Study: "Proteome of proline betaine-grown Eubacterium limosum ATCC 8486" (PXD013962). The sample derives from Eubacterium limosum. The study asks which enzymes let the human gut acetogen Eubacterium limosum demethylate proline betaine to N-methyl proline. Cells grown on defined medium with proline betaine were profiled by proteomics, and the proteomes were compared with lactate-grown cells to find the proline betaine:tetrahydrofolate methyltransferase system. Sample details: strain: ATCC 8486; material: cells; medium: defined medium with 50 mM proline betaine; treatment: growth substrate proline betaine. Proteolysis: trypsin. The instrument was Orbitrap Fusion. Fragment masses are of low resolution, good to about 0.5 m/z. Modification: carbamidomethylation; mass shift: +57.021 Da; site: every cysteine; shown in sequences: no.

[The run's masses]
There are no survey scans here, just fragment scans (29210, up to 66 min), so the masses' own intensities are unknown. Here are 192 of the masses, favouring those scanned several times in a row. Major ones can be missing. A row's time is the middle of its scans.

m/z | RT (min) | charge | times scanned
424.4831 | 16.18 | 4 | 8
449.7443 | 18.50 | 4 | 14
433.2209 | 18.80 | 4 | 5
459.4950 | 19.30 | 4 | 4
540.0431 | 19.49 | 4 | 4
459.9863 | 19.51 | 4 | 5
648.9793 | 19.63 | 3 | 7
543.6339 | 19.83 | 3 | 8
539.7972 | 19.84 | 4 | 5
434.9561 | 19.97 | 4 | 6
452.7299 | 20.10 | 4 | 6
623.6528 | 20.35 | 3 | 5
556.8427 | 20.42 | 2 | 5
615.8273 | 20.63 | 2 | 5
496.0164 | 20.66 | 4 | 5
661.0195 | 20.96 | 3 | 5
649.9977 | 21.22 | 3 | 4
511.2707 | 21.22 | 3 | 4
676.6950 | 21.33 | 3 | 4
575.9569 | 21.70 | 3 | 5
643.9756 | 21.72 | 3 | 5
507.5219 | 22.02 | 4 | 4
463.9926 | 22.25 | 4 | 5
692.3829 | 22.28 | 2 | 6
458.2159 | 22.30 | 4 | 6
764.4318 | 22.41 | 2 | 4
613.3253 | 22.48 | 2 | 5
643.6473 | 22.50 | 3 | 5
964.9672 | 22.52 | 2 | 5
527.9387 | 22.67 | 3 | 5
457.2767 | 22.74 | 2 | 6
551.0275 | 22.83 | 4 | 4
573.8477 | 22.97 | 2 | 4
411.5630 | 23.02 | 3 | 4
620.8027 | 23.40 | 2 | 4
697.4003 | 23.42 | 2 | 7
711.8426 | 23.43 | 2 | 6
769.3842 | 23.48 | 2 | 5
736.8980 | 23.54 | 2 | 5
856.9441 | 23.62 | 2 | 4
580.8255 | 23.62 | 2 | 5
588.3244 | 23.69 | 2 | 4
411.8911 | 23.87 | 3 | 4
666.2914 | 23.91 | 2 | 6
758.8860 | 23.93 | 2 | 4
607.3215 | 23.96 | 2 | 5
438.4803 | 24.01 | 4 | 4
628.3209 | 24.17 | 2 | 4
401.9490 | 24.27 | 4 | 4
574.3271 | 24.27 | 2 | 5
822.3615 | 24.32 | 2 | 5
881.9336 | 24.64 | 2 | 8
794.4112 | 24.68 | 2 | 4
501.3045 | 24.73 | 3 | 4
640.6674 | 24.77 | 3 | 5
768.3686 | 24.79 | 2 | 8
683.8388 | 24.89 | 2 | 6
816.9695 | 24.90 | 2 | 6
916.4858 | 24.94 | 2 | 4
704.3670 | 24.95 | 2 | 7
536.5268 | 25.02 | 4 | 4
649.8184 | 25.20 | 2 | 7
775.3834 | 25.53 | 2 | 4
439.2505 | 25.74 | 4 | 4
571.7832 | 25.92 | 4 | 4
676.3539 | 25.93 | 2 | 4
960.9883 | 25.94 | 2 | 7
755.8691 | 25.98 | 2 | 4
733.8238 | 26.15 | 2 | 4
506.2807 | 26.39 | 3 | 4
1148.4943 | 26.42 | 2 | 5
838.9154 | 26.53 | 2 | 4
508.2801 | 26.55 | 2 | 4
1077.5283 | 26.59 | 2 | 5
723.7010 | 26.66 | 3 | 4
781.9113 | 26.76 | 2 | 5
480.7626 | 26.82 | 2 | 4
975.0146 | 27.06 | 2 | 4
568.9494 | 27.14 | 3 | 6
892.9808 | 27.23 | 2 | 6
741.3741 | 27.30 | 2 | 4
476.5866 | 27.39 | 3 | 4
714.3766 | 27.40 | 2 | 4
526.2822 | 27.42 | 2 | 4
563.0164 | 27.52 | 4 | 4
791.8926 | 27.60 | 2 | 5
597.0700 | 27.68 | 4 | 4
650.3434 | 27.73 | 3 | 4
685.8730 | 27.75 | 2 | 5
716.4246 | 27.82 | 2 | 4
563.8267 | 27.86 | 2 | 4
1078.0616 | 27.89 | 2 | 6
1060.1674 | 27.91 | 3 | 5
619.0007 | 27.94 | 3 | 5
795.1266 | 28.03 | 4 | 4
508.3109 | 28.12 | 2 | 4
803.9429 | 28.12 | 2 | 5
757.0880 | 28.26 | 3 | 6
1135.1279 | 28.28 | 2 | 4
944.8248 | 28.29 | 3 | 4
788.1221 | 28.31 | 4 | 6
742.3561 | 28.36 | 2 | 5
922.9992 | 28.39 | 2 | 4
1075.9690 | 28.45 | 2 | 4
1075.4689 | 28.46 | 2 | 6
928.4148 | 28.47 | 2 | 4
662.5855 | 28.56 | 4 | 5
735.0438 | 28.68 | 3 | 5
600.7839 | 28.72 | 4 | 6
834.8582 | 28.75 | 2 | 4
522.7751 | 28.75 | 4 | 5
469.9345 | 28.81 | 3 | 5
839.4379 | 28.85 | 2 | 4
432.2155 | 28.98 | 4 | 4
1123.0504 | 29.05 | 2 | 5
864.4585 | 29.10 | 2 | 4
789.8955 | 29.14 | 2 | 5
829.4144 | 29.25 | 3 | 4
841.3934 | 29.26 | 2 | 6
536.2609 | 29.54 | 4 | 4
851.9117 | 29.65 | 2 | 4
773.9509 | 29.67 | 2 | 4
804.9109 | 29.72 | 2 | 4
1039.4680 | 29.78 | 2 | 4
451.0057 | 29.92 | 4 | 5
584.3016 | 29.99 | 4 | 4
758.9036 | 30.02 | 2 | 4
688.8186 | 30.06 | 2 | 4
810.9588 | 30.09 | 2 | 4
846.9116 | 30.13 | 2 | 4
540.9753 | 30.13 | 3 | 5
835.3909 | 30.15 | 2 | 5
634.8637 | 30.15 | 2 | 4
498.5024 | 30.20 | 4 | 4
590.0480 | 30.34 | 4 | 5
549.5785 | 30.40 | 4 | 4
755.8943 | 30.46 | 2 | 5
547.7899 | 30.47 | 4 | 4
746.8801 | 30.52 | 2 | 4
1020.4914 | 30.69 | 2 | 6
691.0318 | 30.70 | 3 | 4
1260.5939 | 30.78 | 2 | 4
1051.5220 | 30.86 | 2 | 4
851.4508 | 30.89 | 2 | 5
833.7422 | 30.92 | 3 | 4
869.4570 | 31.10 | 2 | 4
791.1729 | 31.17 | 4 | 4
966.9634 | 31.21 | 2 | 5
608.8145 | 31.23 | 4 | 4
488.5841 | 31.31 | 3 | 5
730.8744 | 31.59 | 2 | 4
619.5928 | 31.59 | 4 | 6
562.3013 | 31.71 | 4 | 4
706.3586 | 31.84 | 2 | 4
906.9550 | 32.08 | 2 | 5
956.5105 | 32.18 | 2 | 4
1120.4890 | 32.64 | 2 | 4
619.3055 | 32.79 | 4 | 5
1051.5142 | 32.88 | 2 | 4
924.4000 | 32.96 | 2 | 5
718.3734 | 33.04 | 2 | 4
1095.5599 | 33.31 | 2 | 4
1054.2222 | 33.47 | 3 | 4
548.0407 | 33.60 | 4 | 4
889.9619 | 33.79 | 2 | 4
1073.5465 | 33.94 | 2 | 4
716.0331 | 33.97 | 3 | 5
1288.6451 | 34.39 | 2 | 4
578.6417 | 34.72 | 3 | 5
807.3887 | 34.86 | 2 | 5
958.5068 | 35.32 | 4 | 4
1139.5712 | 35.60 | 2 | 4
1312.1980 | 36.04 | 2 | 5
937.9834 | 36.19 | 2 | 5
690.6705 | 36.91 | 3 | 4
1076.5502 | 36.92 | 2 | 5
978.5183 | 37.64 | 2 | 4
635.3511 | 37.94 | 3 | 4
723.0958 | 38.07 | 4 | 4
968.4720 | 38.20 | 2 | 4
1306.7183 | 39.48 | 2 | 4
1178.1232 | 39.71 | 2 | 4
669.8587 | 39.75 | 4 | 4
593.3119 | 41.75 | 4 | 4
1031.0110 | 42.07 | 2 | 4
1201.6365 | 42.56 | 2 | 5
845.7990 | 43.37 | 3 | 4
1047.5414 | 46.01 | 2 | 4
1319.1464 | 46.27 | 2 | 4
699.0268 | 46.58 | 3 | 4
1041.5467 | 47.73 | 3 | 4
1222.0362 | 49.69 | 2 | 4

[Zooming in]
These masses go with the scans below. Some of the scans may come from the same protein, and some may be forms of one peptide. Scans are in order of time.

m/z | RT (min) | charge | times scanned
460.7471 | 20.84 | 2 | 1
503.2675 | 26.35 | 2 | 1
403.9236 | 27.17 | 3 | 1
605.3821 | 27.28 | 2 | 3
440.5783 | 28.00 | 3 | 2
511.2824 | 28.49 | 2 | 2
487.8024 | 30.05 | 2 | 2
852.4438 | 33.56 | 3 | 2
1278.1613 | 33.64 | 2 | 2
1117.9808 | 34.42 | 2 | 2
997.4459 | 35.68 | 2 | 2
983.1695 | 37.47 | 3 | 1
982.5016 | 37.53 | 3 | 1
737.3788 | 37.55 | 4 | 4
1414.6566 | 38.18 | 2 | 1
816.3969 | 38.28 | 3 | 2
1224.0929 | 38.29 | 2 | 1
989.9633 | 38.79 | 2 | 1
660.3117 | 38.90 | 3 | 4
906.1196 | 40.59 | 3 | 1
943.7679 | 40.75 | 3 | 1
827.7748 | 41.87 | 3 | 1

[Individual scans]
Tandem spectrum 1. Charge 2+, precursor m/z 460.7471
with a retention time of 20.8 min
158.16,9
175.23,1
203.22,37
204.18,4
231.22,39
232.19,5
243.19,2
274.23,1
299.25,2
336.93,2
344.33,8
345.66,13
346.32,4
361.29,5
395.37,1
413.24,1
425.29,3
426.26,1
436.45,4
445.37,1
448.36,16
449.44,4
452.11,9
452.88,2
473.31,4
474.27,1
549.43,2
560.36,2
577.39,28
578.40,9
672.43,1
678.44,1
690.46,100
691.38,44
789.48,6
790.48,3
Peptide matches:
  MVIESSVR, 0.99
Ions assigned: 690.46 -> y6+ | 691.38 -> y6+ isotope | 231.22 -> b2+ | 203.22 -> a2+ | 577.39 -> y5+ | 448.36 -> y4+ | 345.66 -> y6++ | 158.16 -> y1-NH3+ | 578.40 -> y5+ isotope | 452.11 -> p-H2O++ | 344.33 -> b3+ | 789.48 -> y7+ | 361.29 -> y3+ | 473.31 -> b4+ | 449.44 -> y4+ isotope | 790.48 -> y7+ isotope | 474.27 -> b4+ isotope | 274.23 -> y2+ | 175.23 -> y1+

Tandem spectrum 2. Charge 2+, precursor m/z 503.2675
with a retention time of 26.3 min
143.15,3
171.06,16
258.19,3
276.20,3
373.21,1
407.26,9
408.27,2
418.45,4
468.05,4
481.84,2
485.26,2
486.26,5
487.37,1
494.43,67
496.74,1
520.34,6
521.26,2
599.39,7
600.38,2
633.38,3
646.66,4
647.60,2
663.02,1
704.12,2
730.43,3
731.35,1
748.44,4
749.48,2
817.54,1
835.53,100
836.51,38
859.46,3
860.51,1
Peptide matches:
  AVSDLLMEK, 0.99
Ions assigned: 835.53 -> y7+ | 494.43 -> p-H2O++ | 836.51 -> y7+ isotope | 171.06 -> b2+ | 407.26 -> y3+ | 599.39 -> b6+ | 520.34 -> y4+ | 486.26 -> b5+ | 468.05 -> y8++ | 748.44 -> y6+ | 418.45 -> y7++ | 633.38 -> y5+ | 859.46 -> b8+ | 143.15 -> a2+ | 276.20 -> y2+ | 600.38 -> b6+ isotope | 408.27 -> y3+ isotope | 521.26 -> y4+ isotope | 749.48 -> y6+ isotope | 373.21 -> b4+ | 487.37 -> b5+ isotope | 860.51 -> b8+ isotope

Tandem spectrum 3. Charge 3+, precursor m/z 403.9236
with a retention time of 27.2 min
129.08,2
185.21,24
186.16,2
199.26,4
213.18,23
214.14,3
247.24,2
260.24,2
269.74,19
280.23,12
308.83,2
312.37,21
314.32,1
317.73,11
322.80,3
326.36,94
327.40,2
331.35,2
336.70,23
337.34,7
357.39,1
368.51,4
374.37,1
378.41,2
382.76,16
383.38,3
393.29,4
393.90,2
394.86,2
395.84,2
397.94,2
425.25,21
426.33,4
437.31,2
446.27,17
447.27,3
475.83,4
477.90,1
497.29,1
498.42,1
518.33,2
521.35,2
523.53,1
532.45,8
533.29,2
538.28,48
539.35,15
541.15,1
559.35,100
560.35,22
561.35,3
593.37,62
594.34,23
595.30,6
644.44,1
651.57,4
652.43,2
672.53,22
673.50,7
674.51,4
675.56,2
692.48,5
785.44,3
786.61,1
Peptide matches:
  KAPQLILDAIK, 0.99
Ions assigned: 559.35 -> y5+ | 326.36 -> b6++ | 538.28 -> b5+ | 213.18 -> b4++ | 336.70 -> y6++ | 560.35 -> y5+ isotope | 672.53 -> y6+ | 425.25 -> b4+ | 269.74 -> b5++ | 446.27 -> y4+ | 382.76 -> b7++ | 539.35 -> b5+ isotope | 280.23 -> y5++ | 673.50 -> y6+ isotope | 651.57 -> b6+ | 426.33 -> b4+ isotope | 393.29 -> y7++ | 475.83 -> b9++ | 785.44 -> y7+ | 447.27 -> y4+ isotope | 331.35 -> y3+ | 521.35 -> b5-NH3+ | 652.43 -> b6+ isotope | 786.61 -> y7+ isotope

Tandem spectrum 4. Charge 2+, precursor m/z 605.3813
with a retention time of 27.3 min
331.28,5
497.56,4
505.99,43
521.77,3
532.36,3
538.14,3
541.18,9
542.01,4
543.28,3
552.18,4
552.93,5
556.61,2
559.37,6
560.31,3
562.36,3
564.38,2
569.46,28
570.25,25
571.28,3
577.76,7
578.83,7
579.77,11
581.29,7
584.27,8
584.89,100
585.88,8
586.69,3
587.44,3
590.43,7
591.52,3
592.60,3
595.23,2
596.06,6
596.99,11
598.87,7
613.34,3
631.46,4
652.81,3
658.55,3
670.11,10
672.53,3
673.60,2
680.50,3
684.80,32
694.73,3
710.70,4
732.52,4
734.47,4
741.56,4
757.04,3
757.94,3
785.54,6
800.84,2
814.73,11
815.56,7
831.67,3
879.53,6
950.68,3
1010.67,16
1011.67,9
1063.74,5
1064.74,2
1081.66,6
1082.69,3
Same neutral mass as scan 3, at another charge and at about the same time. Recurring here: that scan's y3+, y5+, y6+ and y7+.
Peptide matches:
  KAPQLILDAIK, 0.99
Ions assigned: 505.99 -> y9++ | 1010.67 -> y9+ | 1011.67 -> y9+ isotope | 879.53 -> b8+ | 559.37 -> y5+ | 1081.66 -> y10+ | 785.54 -> y7+ | 331.28 -> y3+ | 672.53 -> y6+ | 1082.69 -> y10+ isotope | 560.31 -> y5+ isotope | 950.68 -> b9+

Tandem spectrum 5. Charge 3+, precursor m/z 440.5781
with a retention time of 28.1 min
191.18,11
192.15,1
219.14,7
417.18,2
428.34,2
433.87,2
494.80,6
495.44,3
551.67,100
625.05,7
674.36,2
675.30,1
Peptide matches:
  AFLDEADKIGLK, 0.90
Ions assigned: 551.67 -> y10++ | 191.18 -> a2+ | 219.14 -> b2+ | 625.05 -> y11++ | 494.80 -> y9++

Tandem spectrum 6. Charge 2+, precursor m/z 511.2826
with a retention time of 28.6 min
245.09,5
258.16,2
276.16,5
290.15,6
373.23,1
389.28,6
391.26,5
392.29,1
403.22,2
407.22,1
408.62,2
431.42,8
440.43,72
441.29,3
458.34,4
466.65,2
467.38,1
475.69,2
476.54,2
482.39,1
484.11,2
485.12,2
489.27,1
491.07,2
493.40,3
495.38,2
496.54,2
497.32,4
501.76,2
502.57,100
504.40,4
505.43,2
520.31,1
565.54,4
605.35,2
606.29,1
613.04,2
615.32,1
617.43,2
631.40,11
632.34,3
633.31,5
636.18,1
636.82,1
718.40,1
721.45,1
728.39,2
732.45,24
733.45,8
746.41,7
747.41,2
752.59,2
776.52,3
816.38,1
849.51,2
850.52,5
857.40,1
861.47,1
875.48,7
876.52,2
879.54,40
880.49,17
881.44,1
Peptide matches:
  AAFTELLEK, 0.99
Ions assigned: 502.57 -> p-H2O++ | 440.43 -> y7++ | 879.54 -> y7+ | 732.45 -> y6+ | 880.49 -> y7+ isotope | 631.40 -> y5+ | 733.45 -> y6+ isotope | 746.41 -> b7+ | 875.48 -> b8+ | 290.15 -> b3+ | 389.28 -> y3+ | 391.26 -> b4+ | 276.16 -> y2+ | 633.31 -> b6+ | 632.34 -> y5+ isotope | 258.16 -> y2-H2O+ | 876.52 -> b8+ isotope | 747.41 -> b7+ isotope | 392.29 -> b4+ isotope

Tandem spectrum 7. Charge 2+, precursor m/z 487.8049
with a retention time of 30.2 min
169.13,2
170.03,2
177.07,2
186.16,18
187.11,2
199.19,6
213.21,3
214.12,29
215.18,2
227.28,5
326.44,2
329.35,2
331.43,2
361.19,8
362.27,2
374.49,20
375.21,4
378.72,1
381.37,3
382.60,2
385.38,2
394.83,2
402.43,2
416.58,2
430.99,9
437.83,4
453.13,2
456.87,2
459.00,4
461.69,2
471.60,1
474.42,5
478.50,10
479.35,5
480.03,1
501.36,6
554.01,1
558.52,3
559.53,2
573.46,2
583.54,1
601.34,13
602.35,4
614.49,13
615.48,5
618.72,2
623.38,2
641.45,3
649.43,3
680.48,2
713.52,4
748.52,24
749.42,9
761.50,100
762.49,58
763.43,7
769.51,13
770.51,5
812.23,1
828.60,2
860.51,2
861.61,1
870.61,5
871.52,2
Peptide matches:
  NVFIVALAK, 0.99
Ions assigned: 761.50 -> y7+ | 762.49 -> y7+ isotope | 214.12 -> b2+ | 186.16 -> a2+ | 614.49 -> y6+ | 430.99 -> y8++ | 361.19 -> b3+ | 501.36 -> y5+ | 474.42 -> b4+ | 615.48 -> y6+ isotope | 381.37 -> y7++ | 362.27 -> b3+ isotope | 828.60 -> b8+

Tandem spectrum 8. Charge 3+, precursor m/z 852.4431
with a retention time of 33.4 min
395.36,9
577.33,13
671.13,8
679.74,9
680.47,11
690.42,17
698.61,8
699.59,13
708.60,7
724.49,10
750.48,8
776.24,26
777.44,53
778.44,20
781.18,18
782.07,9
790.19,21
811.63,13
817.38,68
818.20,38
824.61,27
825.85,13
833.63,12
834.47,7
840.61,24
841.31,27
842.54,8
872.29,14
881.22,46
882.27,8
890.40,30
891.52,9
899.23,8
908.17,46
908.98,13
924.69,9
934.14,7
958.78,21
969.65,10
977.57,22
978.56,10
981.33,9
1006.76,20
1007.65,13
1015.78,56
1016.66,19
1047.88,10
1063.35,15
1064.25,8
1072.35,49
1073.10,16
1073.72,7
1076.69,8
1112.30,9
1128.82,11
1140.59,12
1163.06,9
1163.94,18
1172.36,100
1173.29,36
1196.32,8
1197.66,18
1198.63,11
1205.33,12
Peptide matches:
  VLSILNTPAHNPTGYSISLDEWK, 0.99
Ions assigned: 1172.36 -> y21++ | 1015.78 -> y18++ | 777.44 -> y6+ | 1072.35 -> y19++ | 908.17 -> y16++ | 881.22 -> b17-H2O++ | 890.40 -> y7+ or b17++ | 977.57 -> y8+ | 790.19 -> b15++ | 958.78 -> y17++ | 778.44 -> y6+ isotope | 1197.66 -> y10+ | 690.42 -> y5+ | 577.33 -> y4+ | 699.59 -> b14-H2O++ | 833.63 -> b16++ | 1205.33 -> b22++ | 1140.59 -> y9+ | 1128.82 -> y20++ | 1198.63 -> y10+ isotope | 978.56 -> y8+ isotope | 1047.88 -> b20++ | 724.49 -> b7-NH3+ | 1112.30 -> b21++ | 395.36 -> b4-H2O+ | 924.69 -> b18-H2O++ | 1196.32 -> b22-H2O++ | 671.13 -> b13-H2O++ | 899.23 -> y16-H2O++ | 698.61 -> y12++ | 708.60 -> b14++

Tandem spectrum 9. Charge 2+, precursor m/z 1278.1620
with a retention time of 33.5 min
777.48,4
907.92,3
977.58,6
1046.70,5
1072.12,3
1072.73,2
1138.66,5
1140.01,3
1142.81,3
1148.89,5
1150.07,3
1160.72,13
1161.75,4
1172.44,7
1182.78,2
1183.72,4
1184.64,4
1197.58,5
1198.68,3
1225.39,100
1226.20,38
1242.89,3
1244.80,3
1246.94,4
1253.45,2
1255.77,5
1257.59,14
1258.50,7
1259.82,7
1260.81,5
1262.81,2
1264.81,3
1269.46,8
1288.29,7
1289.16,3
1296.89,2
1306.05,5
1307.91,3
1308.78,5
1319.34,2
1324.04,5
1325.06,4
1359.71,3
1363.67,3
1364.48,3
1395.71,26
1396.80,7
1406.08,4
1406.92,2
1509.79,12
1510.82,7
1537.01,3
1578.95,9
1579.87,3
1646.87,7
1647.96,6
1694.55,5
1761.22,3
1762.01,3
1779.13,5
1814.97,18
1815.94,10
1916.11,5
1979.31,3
Same neutral mass as scan 8, at another charge and at about the same time. Shared peaks include that scan's y6+, y8+, y10+ and y19++.
Peptide matches:
  VLSILNTPAHNPTGYSISLDEWK, 0.99
Ions assigned: 1395.71 -> y12+ | 1814.97 -> y16+ | 1257.59 -> b12+ | 1160.72 -> b11+ | 1509.79 -> y13+ | 1815.94 -> y16+ isotope | 1578.95 -> b15+ | 1646.87 -> y14+ | 1258.50 -> b12+ isotope | 1510.82 -> y13+ isotope | 1396.80 -> y12+ isotope | 977.58 -> y8+ | 1779.13 -> b17+ | 1197.58 -> y10+ | 1916.11 -> y17+ | 1046.70 -> b10+ | 1161.75 -> b11+ isotope | 777.48 -> y6+ | 1579.87 -> b15+ isotope | 1142.81 -> b11-H2O+ | 1198.68 -> y10+ isotope | 1072.12 -> y19++

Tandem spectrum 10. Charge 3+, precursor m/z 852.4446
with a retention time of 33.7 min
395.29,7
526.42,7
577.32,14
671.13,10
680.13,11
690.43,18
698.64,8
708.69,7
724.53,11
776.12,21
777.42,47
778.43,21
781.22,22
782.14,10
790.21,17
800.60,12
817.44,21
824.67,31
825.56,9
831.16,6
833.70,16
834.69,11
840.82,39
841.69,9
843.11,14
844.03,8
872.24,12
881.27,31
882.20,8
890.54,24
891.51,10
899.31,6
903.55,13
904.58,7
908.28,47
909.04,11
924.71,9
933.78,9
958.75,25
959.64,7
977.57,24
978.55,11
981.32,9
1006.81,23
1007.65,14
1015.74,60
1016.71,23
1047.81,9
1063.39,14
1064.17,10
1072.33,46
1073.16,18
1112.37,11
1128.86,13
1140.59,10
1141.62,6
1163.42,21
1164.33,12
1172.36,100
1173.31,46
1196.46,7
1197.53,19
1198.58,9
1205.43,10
Same neutral mass as scan 9, in a different charge state and at about the same time. Recurring here: that scan's y6+, y8+, y10+ and y19++.
Peptide matches:
  VLSILNTPAHNPTGYSISLDEWK, 0.99
Ions assigned: 1172.36 -> y21++ | 1015.74 -> y18++ | 777.42 -> y6+ | 908.28 -> y16++ | 1072.33 -> y19++ | 881.27 -> b17-H2O++ | 958.75 -> y17++ | 890.54 -> y7+ | 977.57 -> y8+ | 778.43 -> y6+ isotope | 1197.53 -> y10+ | 690.43 -> y5+ | 790.21 -> b15++ | 833.70 -> b16++ | 577.32 -> y4+ | 1128.86 -> y20++ | 1112.37 -> b21++ | 978.55 -> y8+ isotope | 724.53 -> b7-NH3+ | 680.13 -> b13++ | 671.13 -> b13-H2O++ | 1205.43 -> b22++ | 1140.59 -> y9+ | 891.51 -> y7+ isotope | 924.71 -> b18-H2O++ | 1198.58 -> y10+ isotope | 933.78 -> b18++ | 1047.81 -> b20++ | 698.64 -> y12++ | 395.29 -> b4-H2O+ | 708.69 -> b14++ | 526.42 -> b5+ | 1141.62 -> y9+ isotope

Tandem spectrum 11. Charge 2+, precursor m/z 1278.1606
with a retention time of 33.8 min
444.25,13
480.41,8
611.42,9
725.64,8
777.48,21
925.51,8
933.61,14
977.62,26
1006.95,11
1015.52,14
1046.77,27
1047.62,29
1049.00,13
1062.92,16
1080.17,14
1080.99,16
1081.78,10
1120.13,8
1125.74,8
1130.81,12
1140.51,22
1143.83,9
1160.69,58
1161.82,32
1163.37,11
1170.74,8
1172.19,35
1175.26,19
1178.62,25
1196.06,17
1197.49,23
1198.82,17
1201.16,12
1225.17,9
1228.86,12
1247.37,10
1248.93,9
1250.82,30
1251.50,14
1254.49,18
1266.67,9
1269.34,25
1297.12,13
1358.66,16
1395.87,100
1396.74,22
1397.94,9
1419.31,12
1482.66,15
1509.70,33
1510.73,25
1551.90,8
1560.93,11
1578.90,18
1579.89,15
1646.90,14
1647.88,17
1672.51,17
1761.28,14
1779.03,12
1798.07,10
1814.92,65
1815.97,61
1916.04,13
Same neutral mass as scan 8, at another charge and at about the same time. Shared peaks include that scan's b20++, y6+, y8+, y9+, y10+, y18++ and y21++.
Peptide matches:
  VLSILNTPAHNPTGYSISLDEWK, 0.99
Ions assigned: 1395.87 -> y12+ | 1814.92 -> y16+ | 1815.97 -> y16+ isotope | 1160.69 -> b11+ | 1172.19 -> y21++ | 1509.70 -> y13+ | 1161.82 -> b11+ isotope | 1047.62 -> b20++ | 1046.77 -> b10+ | 977.62 -> y8+ | 1510.73 -> y13+ isotope | 1269.34 -> p-H2O++ | 1197.49 -> y10+ | 1396.74 -> y12+ isotope | 1140.51 -> y9+ | 777.48 -> y6+ | 1578.90 -> b15+ | 1647.88 -> b16-H2O+ | 1358.66 -> b13+ | 1579.89 -> b15+ isotope | 1015.52 -> y18++ | 1646.90 -> y14+ | 933.61 -> b18++ | 444.25 -> y3-H2O+ | 1916.04 -> y17+ | 1779.03 -> b17+ | 1228.86 -> y22++ | 1560.93 -> b15-H2O+

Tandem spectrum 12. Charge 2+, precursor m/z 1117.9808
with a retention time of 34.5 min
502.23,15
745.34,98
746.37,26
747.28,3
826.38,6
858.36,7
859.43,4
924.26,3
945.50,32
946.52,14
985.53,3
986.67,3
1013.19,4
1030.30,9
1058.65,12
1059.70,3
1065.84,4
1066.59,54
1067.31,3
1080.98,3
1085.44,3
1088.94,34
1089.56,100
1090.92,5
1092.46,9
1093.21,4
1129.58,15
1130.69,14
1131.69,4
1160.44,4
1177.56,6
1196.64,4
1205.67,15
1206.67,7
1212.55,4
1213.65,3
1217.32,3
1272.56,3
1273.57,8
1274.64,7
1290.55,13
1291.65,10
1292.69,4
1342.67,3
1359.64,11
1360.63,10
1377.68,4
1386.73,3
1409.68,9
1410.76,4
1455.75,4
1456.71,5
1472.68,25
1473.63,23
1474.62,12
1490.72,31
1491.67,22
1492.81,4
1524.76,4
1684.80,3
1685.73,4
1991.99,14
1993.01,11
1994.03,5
Peptide matches:
  LCNYCDGFFISIPCEDPK, 0.99
Ions assigned: 745.34 -> y6+ | 945.50 -> y8+ | 1490.72 -> b12+ | 746.37 -> y6+ isotope | 1472.68 -> b12-H2O+ | 1491.67 -> b12+ isotope | 1205.67 -> y10+ | 946.52 -> y8+ isotope | 1991.99 -> b16+ | 1290.55 -> b10+ | 1058.65 -> y9+ | 1993.01 -> b16+ isotope | 1359.64 -> b11-H2O+ | 1291.65 -> b10+ isotope | 1409.68 -> y12+ | 1030.30 -> b8+ | 1273.57 -> b10-NH3+ | 858.36 -> y7+ | 1274.64 -> b10-NH3+ isotope | 1206.67 -> y10+ isotope | 1177.56 -> b9+ | 826.38 -> b6+ | 859.43 -> y7+ isotope | 1524.76 -> y13+ | 1410.76 -> y12+ isotope | 1160.44 -> b9-NH3+ | 1377.68 -> b11+ | 1685.73 -> y14+ isotope | 1272.56 -> b10-H2O+ | 1059.70 -> y9+ isotope | 1684.80 -> y14+

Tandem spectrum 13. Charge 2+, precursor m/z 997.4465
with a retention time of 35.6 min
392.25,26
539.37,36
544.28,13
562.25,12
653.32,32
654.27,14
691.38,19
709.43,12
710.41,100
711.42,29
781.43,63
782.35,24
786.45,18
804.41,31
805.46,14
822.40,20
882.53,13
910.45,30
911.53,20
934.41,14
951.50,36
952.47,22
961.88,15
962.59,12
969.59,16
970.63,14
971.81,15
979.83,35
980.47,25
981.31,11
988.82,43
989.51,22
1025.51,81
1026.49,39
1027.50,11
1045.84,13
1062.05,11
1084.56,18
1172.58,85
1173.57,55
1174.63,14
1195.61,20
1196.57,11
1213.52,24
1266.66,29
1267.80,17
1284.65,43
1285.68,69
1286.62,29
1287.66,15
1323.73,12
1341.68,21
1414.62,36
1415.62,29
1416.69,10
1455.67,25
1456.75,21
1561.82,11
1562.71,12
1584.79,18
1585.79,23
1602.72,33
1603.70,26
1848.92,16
Peptide matches:
  ETTTFELFDEAGNFNMK, 0.99
Ions assigned: 710.41 -> y6+ | 1172.58 -> y10+ | 1025.51 -> y9+ | 1285.68 -> y11+ | 781.43 -> y7+ | 1173.57 -> y10+ isotope | 1284.65 -> b11+ | 988.82 -> p-H2O++ | 1026.49 -> y9+ isotope | 539.37 -> y4+ | 951.50 -> b8-H2O+ | 1414.62 -> y12+ | 1602.72 -> b14+ | 653.32 -> y5+ | 804.41 -> b7-H2O+ | 910.45 -> y8+ | 1415.62 -> y12+ isotope | 1286.62 -> y11+ isotope | 1266.66 -> b11-H2O+ | 711.42 -> y6+ isotope | 1603.70 -> b14+ isotope | 392.25 -> y3+ | 1455.67 -> b13+ | 1213.52 -> b10+ | 782.35 -> y7+ isotope | 1585.79 -> b14-NH3+ | 952.47 -> b8-H2O+ isotope | 1341.68 -> b12+ | 1456.75 -> b13+ isotope | 822.40 -> b7+ | 911.53 -> y8+ isotope | 1195.61 -> b10-H2O+ | 691.38 -> b6-H2O+ | 1084.56 -> b9+ | 1584.79 -> b14-H2O+ | 1267.80 -> b11-H2O+ isotope | 969.59 -> b8+ | 805.46 -> b7-H2O+ isotope | 654.27 -> y5+ isotope | 882.53 -> y15++ | 1562.71 -> y13+ isotope | 1323.73 -> b12-H2O+ | 709.43 -> b6+ | 562.25 -> b5-H2O+ | 1196.57 -> b10-H2O+ isotope | 1561.82 -> y13+

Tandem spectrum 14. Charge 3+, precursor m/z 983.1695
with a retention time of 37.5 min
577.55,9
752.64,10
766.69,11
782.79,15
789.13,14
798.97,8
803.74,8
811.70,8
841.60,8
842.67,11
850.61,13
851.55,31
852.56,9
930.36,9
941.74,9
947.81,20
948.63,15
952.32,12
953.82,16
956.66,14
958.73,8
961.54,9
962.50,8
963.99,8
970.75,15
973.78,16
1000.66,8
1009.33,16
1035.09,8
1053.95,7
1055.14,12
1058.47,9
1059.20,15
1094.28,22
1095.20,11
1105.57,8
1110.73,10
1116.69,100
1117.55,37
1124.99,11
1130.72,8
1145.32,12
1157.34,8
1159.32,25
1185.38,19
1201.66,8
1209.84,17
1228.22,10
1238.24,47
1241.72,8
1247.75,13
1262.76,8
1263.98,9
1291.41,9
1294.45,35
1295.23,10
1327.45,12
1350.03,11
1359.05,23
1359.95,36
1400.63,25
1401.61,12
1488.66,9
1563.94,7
Peptide matches:
  TKELGTEAVIN(deam)STIGALMDDHGDLVAFK with an M+1 precursor, 0.70
  TKELGTEAVINSTIGALMDDHGDLVAFK with an M+2 precursor, 0.20
Ions assigned for the leading candidate: 1116.69 -> y10+ | 1238.24 -> y24++ | 1117.55 -> y10+ isotope | 1294.45 -> y25++ | 851.55 -> y16++ | 1400.63 -> b27++ | 1159.32 -> y22++ | 1359.05 -> y26++ | 1209.84 -> y23++ | 973.78 -> b19++ | 1059.20 -> y20++ | 850.61 -> b17++ | 1247.75 -> y11+ | 1327.45 -> b26++ | 752.64 -> b22+++ | 1488.66 -> y14+ | 577.55 -> y5+ | 841.60 -> b17-H2O++

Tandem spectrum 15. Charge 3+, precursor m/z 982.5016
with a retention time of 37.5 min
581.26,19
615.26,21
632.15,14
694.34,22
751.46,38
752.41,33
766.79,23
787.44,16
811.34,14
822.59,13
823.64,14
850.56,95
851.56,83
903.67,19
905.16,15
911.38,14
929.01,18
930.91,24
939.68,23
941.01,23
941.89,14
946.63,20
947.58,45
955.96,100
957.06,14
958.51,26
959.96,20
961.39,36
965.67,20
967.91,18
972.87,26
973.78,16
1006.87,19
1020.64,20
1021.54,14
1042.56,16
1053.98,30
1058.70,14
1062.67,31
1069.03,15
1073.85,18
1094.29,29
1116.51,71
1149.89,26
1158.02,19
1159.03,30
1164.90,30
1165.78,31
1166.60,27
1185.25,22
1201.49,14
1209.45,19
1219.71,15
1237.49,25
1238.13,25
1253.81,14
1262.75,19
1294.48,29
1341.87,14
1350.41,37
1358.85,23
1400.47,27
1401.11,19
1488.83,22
Peptide matches:
  TKELGTEAVINSTIGALMDDHGDLVAFK, 0.99
Ions assigned: 1116.51 -> y10+ | 1159.03 -> y22++ | 1094.29 -> y21++ | 1294.48 -> y25++ | 1400.47 -> b27++ | 972.87 -> b19++ | 1237.49 -> y24++ | 1358.85 -> y26++ | 1488.83 -> y14+ | 1185.25 -> b23++ | 1209.45 -> y23++ | 1042.56 -> b10+ | 1058.70 -> y20++

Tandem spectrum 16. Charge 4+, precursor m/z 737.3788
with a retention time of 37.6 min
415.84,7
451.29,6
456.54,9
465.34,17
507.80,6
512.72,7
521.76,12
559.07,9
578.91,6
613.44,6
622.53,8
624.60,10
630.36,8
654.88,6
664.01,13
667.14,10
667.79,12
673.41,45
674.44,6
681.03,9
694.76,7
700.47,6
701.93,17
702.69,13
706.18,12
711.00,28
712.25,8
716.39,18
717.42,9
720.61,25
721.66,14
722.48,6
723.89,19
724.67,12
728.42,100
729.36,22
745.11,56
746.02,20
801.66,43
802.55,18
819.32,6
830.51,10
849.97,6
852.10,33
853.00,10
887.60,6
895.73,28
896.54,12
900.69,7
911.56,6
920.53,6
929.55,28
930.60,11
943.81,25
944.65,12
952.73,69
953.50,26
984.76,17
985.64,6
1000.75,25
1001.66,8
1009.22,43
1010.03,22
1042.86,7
Peptide matches:
  TKELGTEAVINSTIGALMDDHGDLVAFK with an M+1 precursor, 0.90
Ions assigned: 952.73 -> y18++ | 745.11 -> y14++ | 801.66 -> y15++ | 1009.22 -> y19++ | 852.10 -> y16++ | 929.55 -> b9+ | 895.73 -> y17++ | 720.61 -> b14-H2O++ | 716.39 -> y13++ | 465.34 -> b9++ | 706.18 -> y20+++ | 521.76 -> b10++ | 930.60 -> b9+ isotope | 830.51 -> b8+ | 681.03 -> y12++ | 622.53 -> b12++ | 630.36 -> b6+ | 415.84 -> b8++ | 911.56 -> b9-H2O+ | 849.97 -> b17++ | 578.91 -> b11++

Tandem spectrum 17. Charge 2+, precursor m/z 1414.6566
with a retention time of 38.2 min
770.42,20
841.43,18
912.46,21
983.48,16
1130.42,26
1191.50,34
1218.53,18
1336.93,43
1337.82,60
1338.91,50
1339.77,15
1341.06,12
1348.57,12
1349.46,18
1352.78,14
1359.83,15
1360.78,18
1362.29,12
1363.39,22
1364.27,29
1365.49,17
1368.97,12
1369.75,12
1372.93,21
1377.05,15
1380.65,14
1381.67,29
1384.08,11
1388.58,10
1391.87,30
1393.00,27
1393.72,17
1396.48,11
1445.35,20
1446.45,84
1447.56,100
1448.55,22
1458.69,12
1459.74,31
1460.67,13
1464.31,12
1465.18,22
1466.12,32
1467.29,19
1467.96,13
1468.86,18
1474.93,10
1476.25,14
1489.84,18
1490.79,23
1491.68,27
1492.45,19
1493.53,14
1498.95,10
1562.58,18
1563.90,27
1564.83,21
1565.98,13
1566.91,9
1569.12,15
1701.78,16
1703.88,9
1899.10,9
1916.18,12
Peptide matches:
  NGAIICVAPTEEIAEEFAAACAYSNR with an M+1 precursor, 0.90
Ions assigned: 1459.74 -> y13+ | 1130.42 -> y10+ | 912.46 -> y8+ | 770.42 -> y6+ | 841.43 -> y7+ | 983.48 -> y9+ | 1701.78 -> y15+ | 1460.67 -> y13+ isotope | 1388.58 -> y12+

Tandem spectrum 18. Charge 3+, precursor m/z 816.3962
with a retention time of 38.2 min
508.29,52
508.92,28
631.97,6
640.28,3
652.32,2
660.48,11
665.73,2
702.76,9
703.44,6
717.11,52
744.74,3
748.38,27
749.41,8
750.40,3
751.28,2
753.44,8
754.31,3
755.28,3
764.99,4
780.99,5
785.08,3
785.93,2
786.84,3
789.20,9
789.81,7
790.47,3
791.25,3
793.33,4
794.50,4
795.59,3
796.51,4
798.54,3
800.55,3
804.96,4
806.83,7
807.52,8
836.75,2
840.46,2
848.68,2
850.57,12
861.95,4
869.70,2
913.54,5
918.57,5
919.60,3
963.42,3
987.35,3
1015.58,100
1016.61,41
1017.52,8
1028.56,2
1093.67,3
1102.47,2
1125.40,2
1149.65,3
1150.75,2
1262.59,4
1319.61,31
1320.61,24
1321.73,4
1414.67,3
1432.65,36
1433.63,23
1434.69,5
Peptide matches:
  GLPDEQICDYAGIPGIPEFLDK, 0.90
Ions assigned: 1015.58 -> y9+ | 717.11 -> b13++ | 508.29 -> y9++ | 1016.61 -> y9+ isotope | 1432.65 -> b13+ | 1319.61 -> b12+ | 748.38 -> y6+ | 1320.61 -> b12+ isotope | 1433.63 -> b13+ isotope | 850.57 -> b16++ | 660.48 -> b12++ | 749.41 -> y6+ isotope | 753.44 -> b7+ | 913.54 -> b8+ | 918.57 -> y8+ | 1262.59 -> b11+ | 1093.67 -> b20++ | 1414.67 -> b13-H2O+ | 919.60 -> y8+ isotope | 640.28 -> b6+ | 754.31 -> b7+ isotope

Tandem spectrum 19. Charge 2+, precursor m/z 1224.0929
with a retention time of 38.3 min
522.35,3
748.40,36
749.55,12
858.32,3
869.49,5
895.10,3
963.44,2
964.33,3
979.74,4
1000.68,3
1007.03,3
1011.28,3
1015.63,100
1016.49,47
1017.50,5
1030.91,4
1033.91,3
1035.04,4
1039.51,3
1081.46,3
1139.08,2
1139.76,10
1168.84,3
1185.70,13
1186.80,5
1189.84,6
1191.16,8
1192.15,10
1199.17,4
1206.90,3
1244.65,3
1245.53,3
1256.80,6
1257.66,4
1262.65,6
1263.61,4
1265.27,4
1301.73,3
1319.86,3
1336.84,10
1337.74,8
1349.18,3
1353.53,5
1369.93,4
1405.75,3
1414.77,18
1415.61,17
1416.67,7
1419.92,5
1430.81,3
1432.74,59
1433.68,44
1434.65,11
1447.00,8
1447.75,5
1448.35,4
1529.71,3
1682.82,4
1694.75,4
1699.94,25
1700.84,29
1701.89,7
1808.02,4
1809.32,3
The same neutral mass as scan 18, in a different charge state and at about the same time. Recurring here: that scan's b11+, b13+, y6+ and y9+.
Peptide matches:
  GLPDEQICDYAGIPGIPEFLDK, 0.99
Ions assigned: 1015.63 -> y9+ | 1432.74 -> b13+ | 1016.49 -> y9+ isotope | 1433.68 -> b13+ isotope | 748.40 -> y6+ | 1700.84 -> b16+ isotope | 1699.94 -> b16+ | 1414.77 -> b13-H2O+ | 1415.61 -> b13-H2O+ isotope | 1185.70 -> y11+ | 749.55 -> y6+ isotope | 1262.65 -> b11+ | 1256.80 -> y12+ | 1419.92 -> y13+ | 1186.80 -> y11+ isotope | 1808.02 -> y16+ | 1257.66 -> y12+ isotope | 1263.61 -> b11+ isotope | 1682.82 -> b16-NH3+ | 1245.53 -> b11-NH3+ | 1244.65 -> b11-H2O+ | 1301.73 -> b12-H2O+ | 1529.71 -> b14+ | 522.35 -> y4+ | 1139.08 -> y20++

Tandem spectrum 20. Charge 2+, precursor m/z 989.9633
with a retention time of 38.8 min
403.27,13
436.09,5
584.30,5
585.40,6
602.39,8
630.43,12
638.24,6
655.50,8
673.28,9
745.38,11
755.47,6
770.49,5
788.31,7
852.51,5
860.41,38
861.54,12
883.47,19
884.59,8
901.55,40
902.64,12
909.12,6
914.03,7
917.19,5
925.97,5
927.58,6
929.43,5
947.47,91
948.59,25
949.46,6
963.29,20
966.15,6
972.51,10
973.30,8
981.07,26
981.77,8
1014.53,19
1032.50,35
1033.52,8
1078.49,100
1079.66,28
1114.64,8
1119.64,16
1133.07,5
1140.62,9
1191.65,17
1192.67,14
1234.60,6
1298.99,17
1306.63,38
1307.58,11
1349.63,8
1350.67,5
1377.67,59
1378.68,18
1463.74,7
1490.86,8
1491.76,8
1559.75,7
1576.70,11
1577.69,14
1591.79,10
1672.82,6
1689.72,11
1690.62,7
Peptide matches:
  GAMQTLADIMSDDNLLDR, 0.99
Ions assigned: 1078.49 -> y9+ | 947.47 -> y8+ | 1377.67 -> y12+ | 901.55 -> b9+ | 1306.63 -> y11+ | 860.41 -> y7+ | 1032.50 -> b10+ | 1079.66 -> y9+ isotope | 981.07 -> p-H2O++ | 948.59 -> y8+ isotope | 883.47 -> b9-H2O+ | 1014.53 -> b10-H2O+ | 1378.68 -> y12+ isotope | 1191.65 -> y10+ | 1119.64 -> b11+ | 1192.67 -> y10+ isotope | 403.27 -> y3+ | 630.43 -> y5+ | 861.54 -> y7+ isotope | 902.64 -> b9+ isotope | 1576.70 -> b15+ | 1689.72 -> b16+ | 1307.58 -> y11+ isotope | 745.38 -> y6+ | 1591.79 -> y14+ | 673.28 -> b7+ | 981.77 -> p-NH3++ | 1349.63 -> b13+ | 1033.52 -> b10+ isotope | 602.39 -> b6+ | 655.50 -> b7-H2O+ | 1490.86 -> y13+ | 1491.76 -> y13+ isotope | 1559.75 -> b15-NH3+ | 788.31 -> b8+ | 1690.62 -> b16+ isotope | 1463.74 -> b14+ | 585.40 -> b6-NH3+ | 1234.60 -> b12+ | 1672.82 -> b16-NH3+ | 584.30 -> b6-H2O+ | 925.97 -> y16++ | 929.43 -> y8-H2O+ | 770.49 -> b8-H2O+ | 1350.67 -> b13+ isotope

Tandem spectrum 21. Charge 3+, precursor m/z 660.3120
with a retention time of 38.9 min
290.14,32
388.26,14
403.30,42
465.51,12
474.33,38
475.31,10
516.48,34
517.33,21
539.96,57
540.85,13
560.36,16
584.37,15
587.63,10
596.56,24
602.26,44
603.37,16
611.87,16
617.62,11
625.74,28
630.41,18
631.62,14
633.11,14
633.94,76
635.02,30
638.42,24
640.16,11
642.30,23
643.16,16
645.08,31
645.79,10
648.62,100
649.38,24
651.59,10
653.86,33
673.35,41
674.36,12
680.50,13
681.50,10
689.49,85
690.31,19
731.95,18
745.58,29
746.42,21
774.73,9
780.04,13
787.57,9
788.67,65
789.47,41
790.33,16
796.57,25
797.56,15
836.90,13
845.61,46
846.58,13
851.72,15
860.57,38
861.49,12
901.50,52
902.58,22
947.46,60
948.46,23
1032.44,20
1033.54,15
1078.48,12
Same neutral mass as scan 20, in a different charge state and at about the same time. Shared peaks include scan 20's b7+, b9+, b10+, y3+, y5+, y6+, y8+ and y9+.
Peptide matches:
  GAMQTLADIMSDDNLLDR, 0.99
Ions assigned: 689.49 -> y12++ | 788.67 -> b15++ or b8+ | 947.46 -> y8+ | 539.96 -> y9++ | 901.50 -> b9+ | 845.61 -> b16++ | 602.26 -> b6+ | 403.30 -> y3+ | 673.35 -> b7+ | 474.33 -> y8++ | 860.57 -> y7+ or y15++ | 516.48 -> y4+ | 653.86 -> y11++ | 290.14 -> y2+ | 745.58 -> y6+ | 796.57 -> y14++ | 596.56 -> y10++ | 948.46 -> y8+ isotope | 902.58 -> b9+ isotope | 1032.44 -> b10+ | 630.41 -> y5+ | 603.37 -> b6+ isotope | 560.36 -> b11++ | 584.37 -> b6-H2O+ | 1033.54 -> b10+ isotope | 388.26 -> b4+ | 780.04 -> b15-H2O++ | 674.36 -> b7+ isotope | 1078.48 -> y9+

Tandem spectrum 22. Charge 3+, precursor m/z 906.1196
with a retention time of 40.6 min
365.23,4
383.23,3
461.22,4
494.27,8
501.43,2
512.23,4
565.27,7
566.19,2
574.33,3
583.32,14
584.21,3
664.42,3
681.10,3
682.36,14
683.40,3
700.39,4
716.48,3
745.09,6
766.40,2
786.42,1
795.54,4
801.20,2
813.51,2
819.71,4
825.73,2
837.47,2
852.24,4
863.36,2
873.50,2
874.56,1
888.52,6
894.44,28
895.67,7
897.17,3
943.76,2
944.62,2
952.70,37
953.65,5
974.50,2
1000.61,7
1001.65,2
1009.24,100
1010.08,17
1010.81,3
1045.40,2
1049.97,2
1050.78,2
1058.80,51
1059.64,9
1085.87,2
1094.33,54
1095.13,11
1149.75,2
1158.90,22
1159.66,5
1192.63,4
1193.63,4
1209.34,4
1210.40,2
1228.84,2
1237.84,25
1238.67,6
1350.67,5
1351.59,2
Relative to scan 15, this peptide measures about 229.15 Da lighter. Shared peaks include scan 15's y20++, y21++, y22++, y23++ and y24++.
Peptide matches:
  ELGTEAVINSTIGALMDDHGDLVAFK, 0.99
Ions assigned: 1009.24 -> y19++ | 1094.33 -> y21++ | 1058.80 -> y20++ | 952.70 -> y18++ | 1237.84 -> y24++ | 1158.90 -> y22++ | 682.36 -> b7-H2O+ | 583.32 -> b6-H2O+ | 745.09 -> y14++ | 795.54 -> b8-H2O+ | 365.23 -> y3+ | 512.23 -> b5-H2O+ | 852.24 -> y16++ | 1209.34 -> y23++ | 700.39 -> b7+ | 383.23 -> b4-H2O+ | 584.21 -> b6-H2O+ isotope | 716.48 -> y13++ | 683.40 -> b7-H2O+ isotope

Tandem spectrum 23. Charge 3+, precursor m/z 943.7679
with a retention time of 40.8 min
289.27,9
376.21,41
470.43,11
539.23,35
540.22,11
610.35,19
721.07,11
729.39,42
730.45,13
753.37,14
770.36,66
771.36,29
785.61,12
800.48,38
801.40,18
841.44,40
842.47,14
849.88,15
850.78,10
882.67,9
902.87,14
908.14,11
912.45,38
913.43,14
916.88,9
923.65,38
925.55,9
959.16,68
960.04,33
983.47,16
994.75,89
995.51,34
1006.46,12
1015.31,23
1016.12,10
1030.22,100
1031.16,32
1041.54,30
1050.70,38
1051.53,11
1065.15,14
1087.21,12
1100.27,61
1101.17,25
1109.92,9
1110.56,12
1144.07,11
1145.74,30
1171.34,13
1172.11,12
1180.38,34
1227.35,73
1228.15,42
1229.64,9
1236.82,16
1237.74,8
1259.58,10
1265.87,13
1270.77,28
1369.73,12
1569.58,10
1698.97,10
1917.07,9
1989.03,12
Peptide matches:
  N(deam)GAIICVAPTEEIAEEFAAACAYSNR with an M+1 precursor, 0.90
Ions assigned: 1030.22 -> b20++ | 994.75 -> b19++ | 1227.35 -> b23++ | 959.16 -> b18++ | 770.36 -> y6+ | 1100.27 -> y20++ | 729.39 -> b7+ | 376.21 -> y3+ | 841.44 -> y7+ | 912.45 -> y8+ | 923.65 -> b17++ | 1050.70 -> y19++ | 800.48 -> b8+ | 539.23 -> y4+ | 1180.38 -> y21++ | 1145.74 -> b22++ | 1041.54 -> y19-H2O++ | 771.36 -> y6+ isotope | 1270.77 -> b24++ | 1015.31 -> y18++ | 610.35 -> y5+ | 801.40 -> b8+ isotope | 1236.82 -> y22++ | 983.47 -> y9+ | 849.88 -> b16++ | 842.47 -> y7+ isotope | 913.43 -> y8+ isotope | 753.37 -> y6-NH3+ | 785.61 -> b15++ | 1369.73 -> b13+ | 721.07 -> b14++ | 470.43 -> b5+ | 540.22 -> y4+ isotope | 1259.58 -> y11+ | 1917.07 -> b18+ | 1109.92 -> b21++ | 289.27 -> y2+

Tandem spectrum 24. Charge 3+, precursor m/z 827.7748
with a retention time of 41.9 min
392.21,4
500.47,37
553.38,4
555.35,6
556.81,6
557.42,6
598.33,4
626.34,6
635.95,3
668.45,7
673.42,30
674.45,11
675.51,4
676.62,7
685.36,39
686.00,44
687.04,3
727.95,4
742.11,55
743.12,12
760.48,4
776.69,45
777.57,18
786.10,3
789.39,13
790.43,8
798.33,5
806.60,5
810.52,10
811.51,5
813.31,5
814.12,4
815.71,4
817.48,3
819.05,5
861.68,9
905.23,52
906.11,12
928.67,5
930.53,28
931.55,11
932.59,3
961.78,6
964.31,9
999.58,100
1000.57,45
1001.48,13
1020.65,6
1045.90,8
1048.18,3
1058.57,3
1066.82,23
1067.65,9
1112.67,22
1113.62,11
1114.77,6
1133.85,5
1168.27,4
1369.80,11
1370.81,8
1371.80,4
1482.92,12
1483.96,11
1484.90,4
Peptide matches:
  AFMPLLSGLPENVLPLYAYSASK, 0.99
Ions assigned: 999.58 -> y9+ | 742.11 -> b14++ | 905.23 -> y17++ | 776.69 -> y14++ | 1000.57 -> y9+ isotope | 685.36 -> b13++ | 500.47 -> y9++ | 673.42 -> b6+ | 930.53 -> b9+ | 1066.82 -> y20++ | 1112.67 -> y10+ | 789.39 -> y7+ | 1482.92 -> b14+ | 674.45 -> b6+ isotope | 1113.62 -> y10+ isotope | 931.55 -> b9+ isotope | 1369.80 -> b13+ | 1483.96 -> b14+ isotope | 861.68 -> y16++ | 964.31 -> b18++ | 1370.81 -> b13+ isotope | 1045.90 -> b19++ | 555.35 -> y5+ | 626.34 -> y6+ | 961.78 -> y18++ | 928.67 -> b17++ | 760.48 -> b7+ | 1168.27 -> b22++ | 727.95 -> y13++ | 392.21 -> y4+ | 817.48 -> b8+ | 635.95 -> b12++

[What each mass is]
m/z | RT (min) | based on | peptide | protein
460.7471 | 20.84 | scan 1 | MVIESSVR | Aminotransferase class I/II-fold pyridoxal phosphate-dependent enzyme (A0AAC9QWJ9)
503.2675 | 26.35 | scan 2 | AVSDLLMEK | Aminotransferase class I/II-fold pyridoxal phosphate-dependent enzyme (A0AAC9QWJ9)
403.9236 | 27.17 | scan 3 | KAPQLILDAIK | Aminotransferase class I/II-fold pyridoxal phosphate-dependent enzyme (A0AAC9QWJ9)
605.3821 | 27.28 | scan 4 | KAPQLILDAIK | Aminotransferase class I/II-fold pyridoxal phosphate-dependent enzyme (A0AAC9QWJ9)
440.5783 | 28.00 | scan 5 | AFLDEADKIGLK | Aminotransferase class I/II-fold pyridoxal phosphate-dependent enzyme (A0AAC9QWJ9)
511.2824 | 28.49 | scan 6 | AAFTELLEK | Aminotransferase class I/II-fold pyridoxal phosphate-dependent enzyme (A0AAC9QWJ9)
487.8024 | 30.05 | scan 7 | NVFIVALAK | Aminotransferase class I/II-fold pyridoxal phosphate-dependent enzyme (A0AAC9QWJ9)
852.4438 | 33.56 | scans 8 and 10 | VLSILNTPAHNPTGYSISLDEWK | Aminotransferase class I/II-fold pyridoxal phosphate-dependent enzyme (A0AAC9QWJ9)
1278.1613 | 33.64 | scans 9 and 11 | VLSILNTPAHNPTGYSISLDEWK | Aminotransferase class I/II-fold pyridoxal phosphate-dependent enzyme (A0AAC9QWJ9)
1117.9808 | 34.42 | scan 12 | LCNYCDGFFISIPCEDPK | Aminotransferase class I/II-fold pyridoxal phosphate-dependent enzyme (A0AAC9QWJ9)
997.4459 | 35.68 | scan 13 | ETTTFELFDEAGNFNMK | Aminotransferase class I/II-fold pyridoxal phosphate-dependent enzyme (A0AAC9QWJ9)
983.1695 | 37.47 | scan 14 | TKELGTEAVIN(deam)STIGALMDDHGDLVAFK with an M+1 precursor (uncertain) | Aminotransferase class I/II-fold pyridoxal phosphate-dependent enzyme (A0AAC9QWJ9)
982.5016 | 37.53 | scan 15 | TKELGTEAVINSTIGALMDDHGDLVAFK | Aminotransferase class I/II-fold pyridoxal phosphate-dependent enzyme (A0AAC9QWJ9)
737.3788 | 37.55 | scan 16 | TKELGTEAVINSTIGALMDDHGDLVAFK with an M+1 precursor | Aminotransferase class I/II-fold pyridoxal phosphate-dependent enzyme (A0AAC9QWJ9)
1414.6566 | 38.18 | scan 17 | NGAIICVAPTEEIAEEFAAACAYSNR with an M+1 precursor | Aminotransferase class I/II-fold pyridoxal phosphate-dependent enzyme (A0AAC9QWJ9)
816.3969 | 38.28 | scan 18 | GLPDEQICDYAGIPGIPEFLDK | Aminotransferase class I/II-fold pyridoxal phosphate-dependent enzyme (A0AAC9QWJ9)
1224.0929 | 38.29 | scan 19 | GLPDEQICDYAGIPGIPEFLDK | Aminotransferase class I/II-fold pyridoxal phosphate-dependent enzyme (A0AAC9QWJ9)
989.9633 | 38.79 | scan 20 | GAMQTLADIMSDDNLLDR | Aminotransferase class I/II-fold pyridoxal phosphate-dependent enzyme (A0AAC9QWJ9)
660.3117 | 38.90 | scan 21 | GAMQTLADIMSDDNLLDR | Aminotransferase class I/II-fold pyridoxal phosphate-dependent enzyme (A0AAC9QWJ9)
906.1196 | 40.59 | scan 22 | ELGTEAVINSTIGALMDDHGDLVAFK | Aminotransferase class I/II-fold pyridoxal phosphate-dependent enzyme (A0AAC9QWJ9)
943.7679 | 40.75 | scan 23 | N(deam)GAIICVAPTEEIAEEFAAACAYSNR with an M+1 precursor | Aminotransferase class I/II-fold pyridoxal phosphate-dependent enzyme (A0AAC9QWJ9)
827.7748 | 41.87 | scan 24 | AFMPLLSGLPENVLPLYAYSASK | Aminotransferase class I/II-fold pyridoxal phosphate-dependent enzyme (A0AAC9QWJ9)

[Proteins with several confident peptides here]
- Scans 1, 2, 3, 4, 5, 6, 7, 8, 9, 10, 11, 12, 13, 14, 15, 16, 17, 18, 19, 20, 21, 22, 23 and 24: 15 peptides of Aminotransferase class I/II-fold pyridoxal phosphate-dependent enzyme (B2M23_15610, A0AAC9QWJ9). These scans cover residues 4-11, 29-56, 64-85, 146-162, 166-174, 178-200, 238-260, 269-294, 303-320, 338-385 and 401-411 of its 416 residues.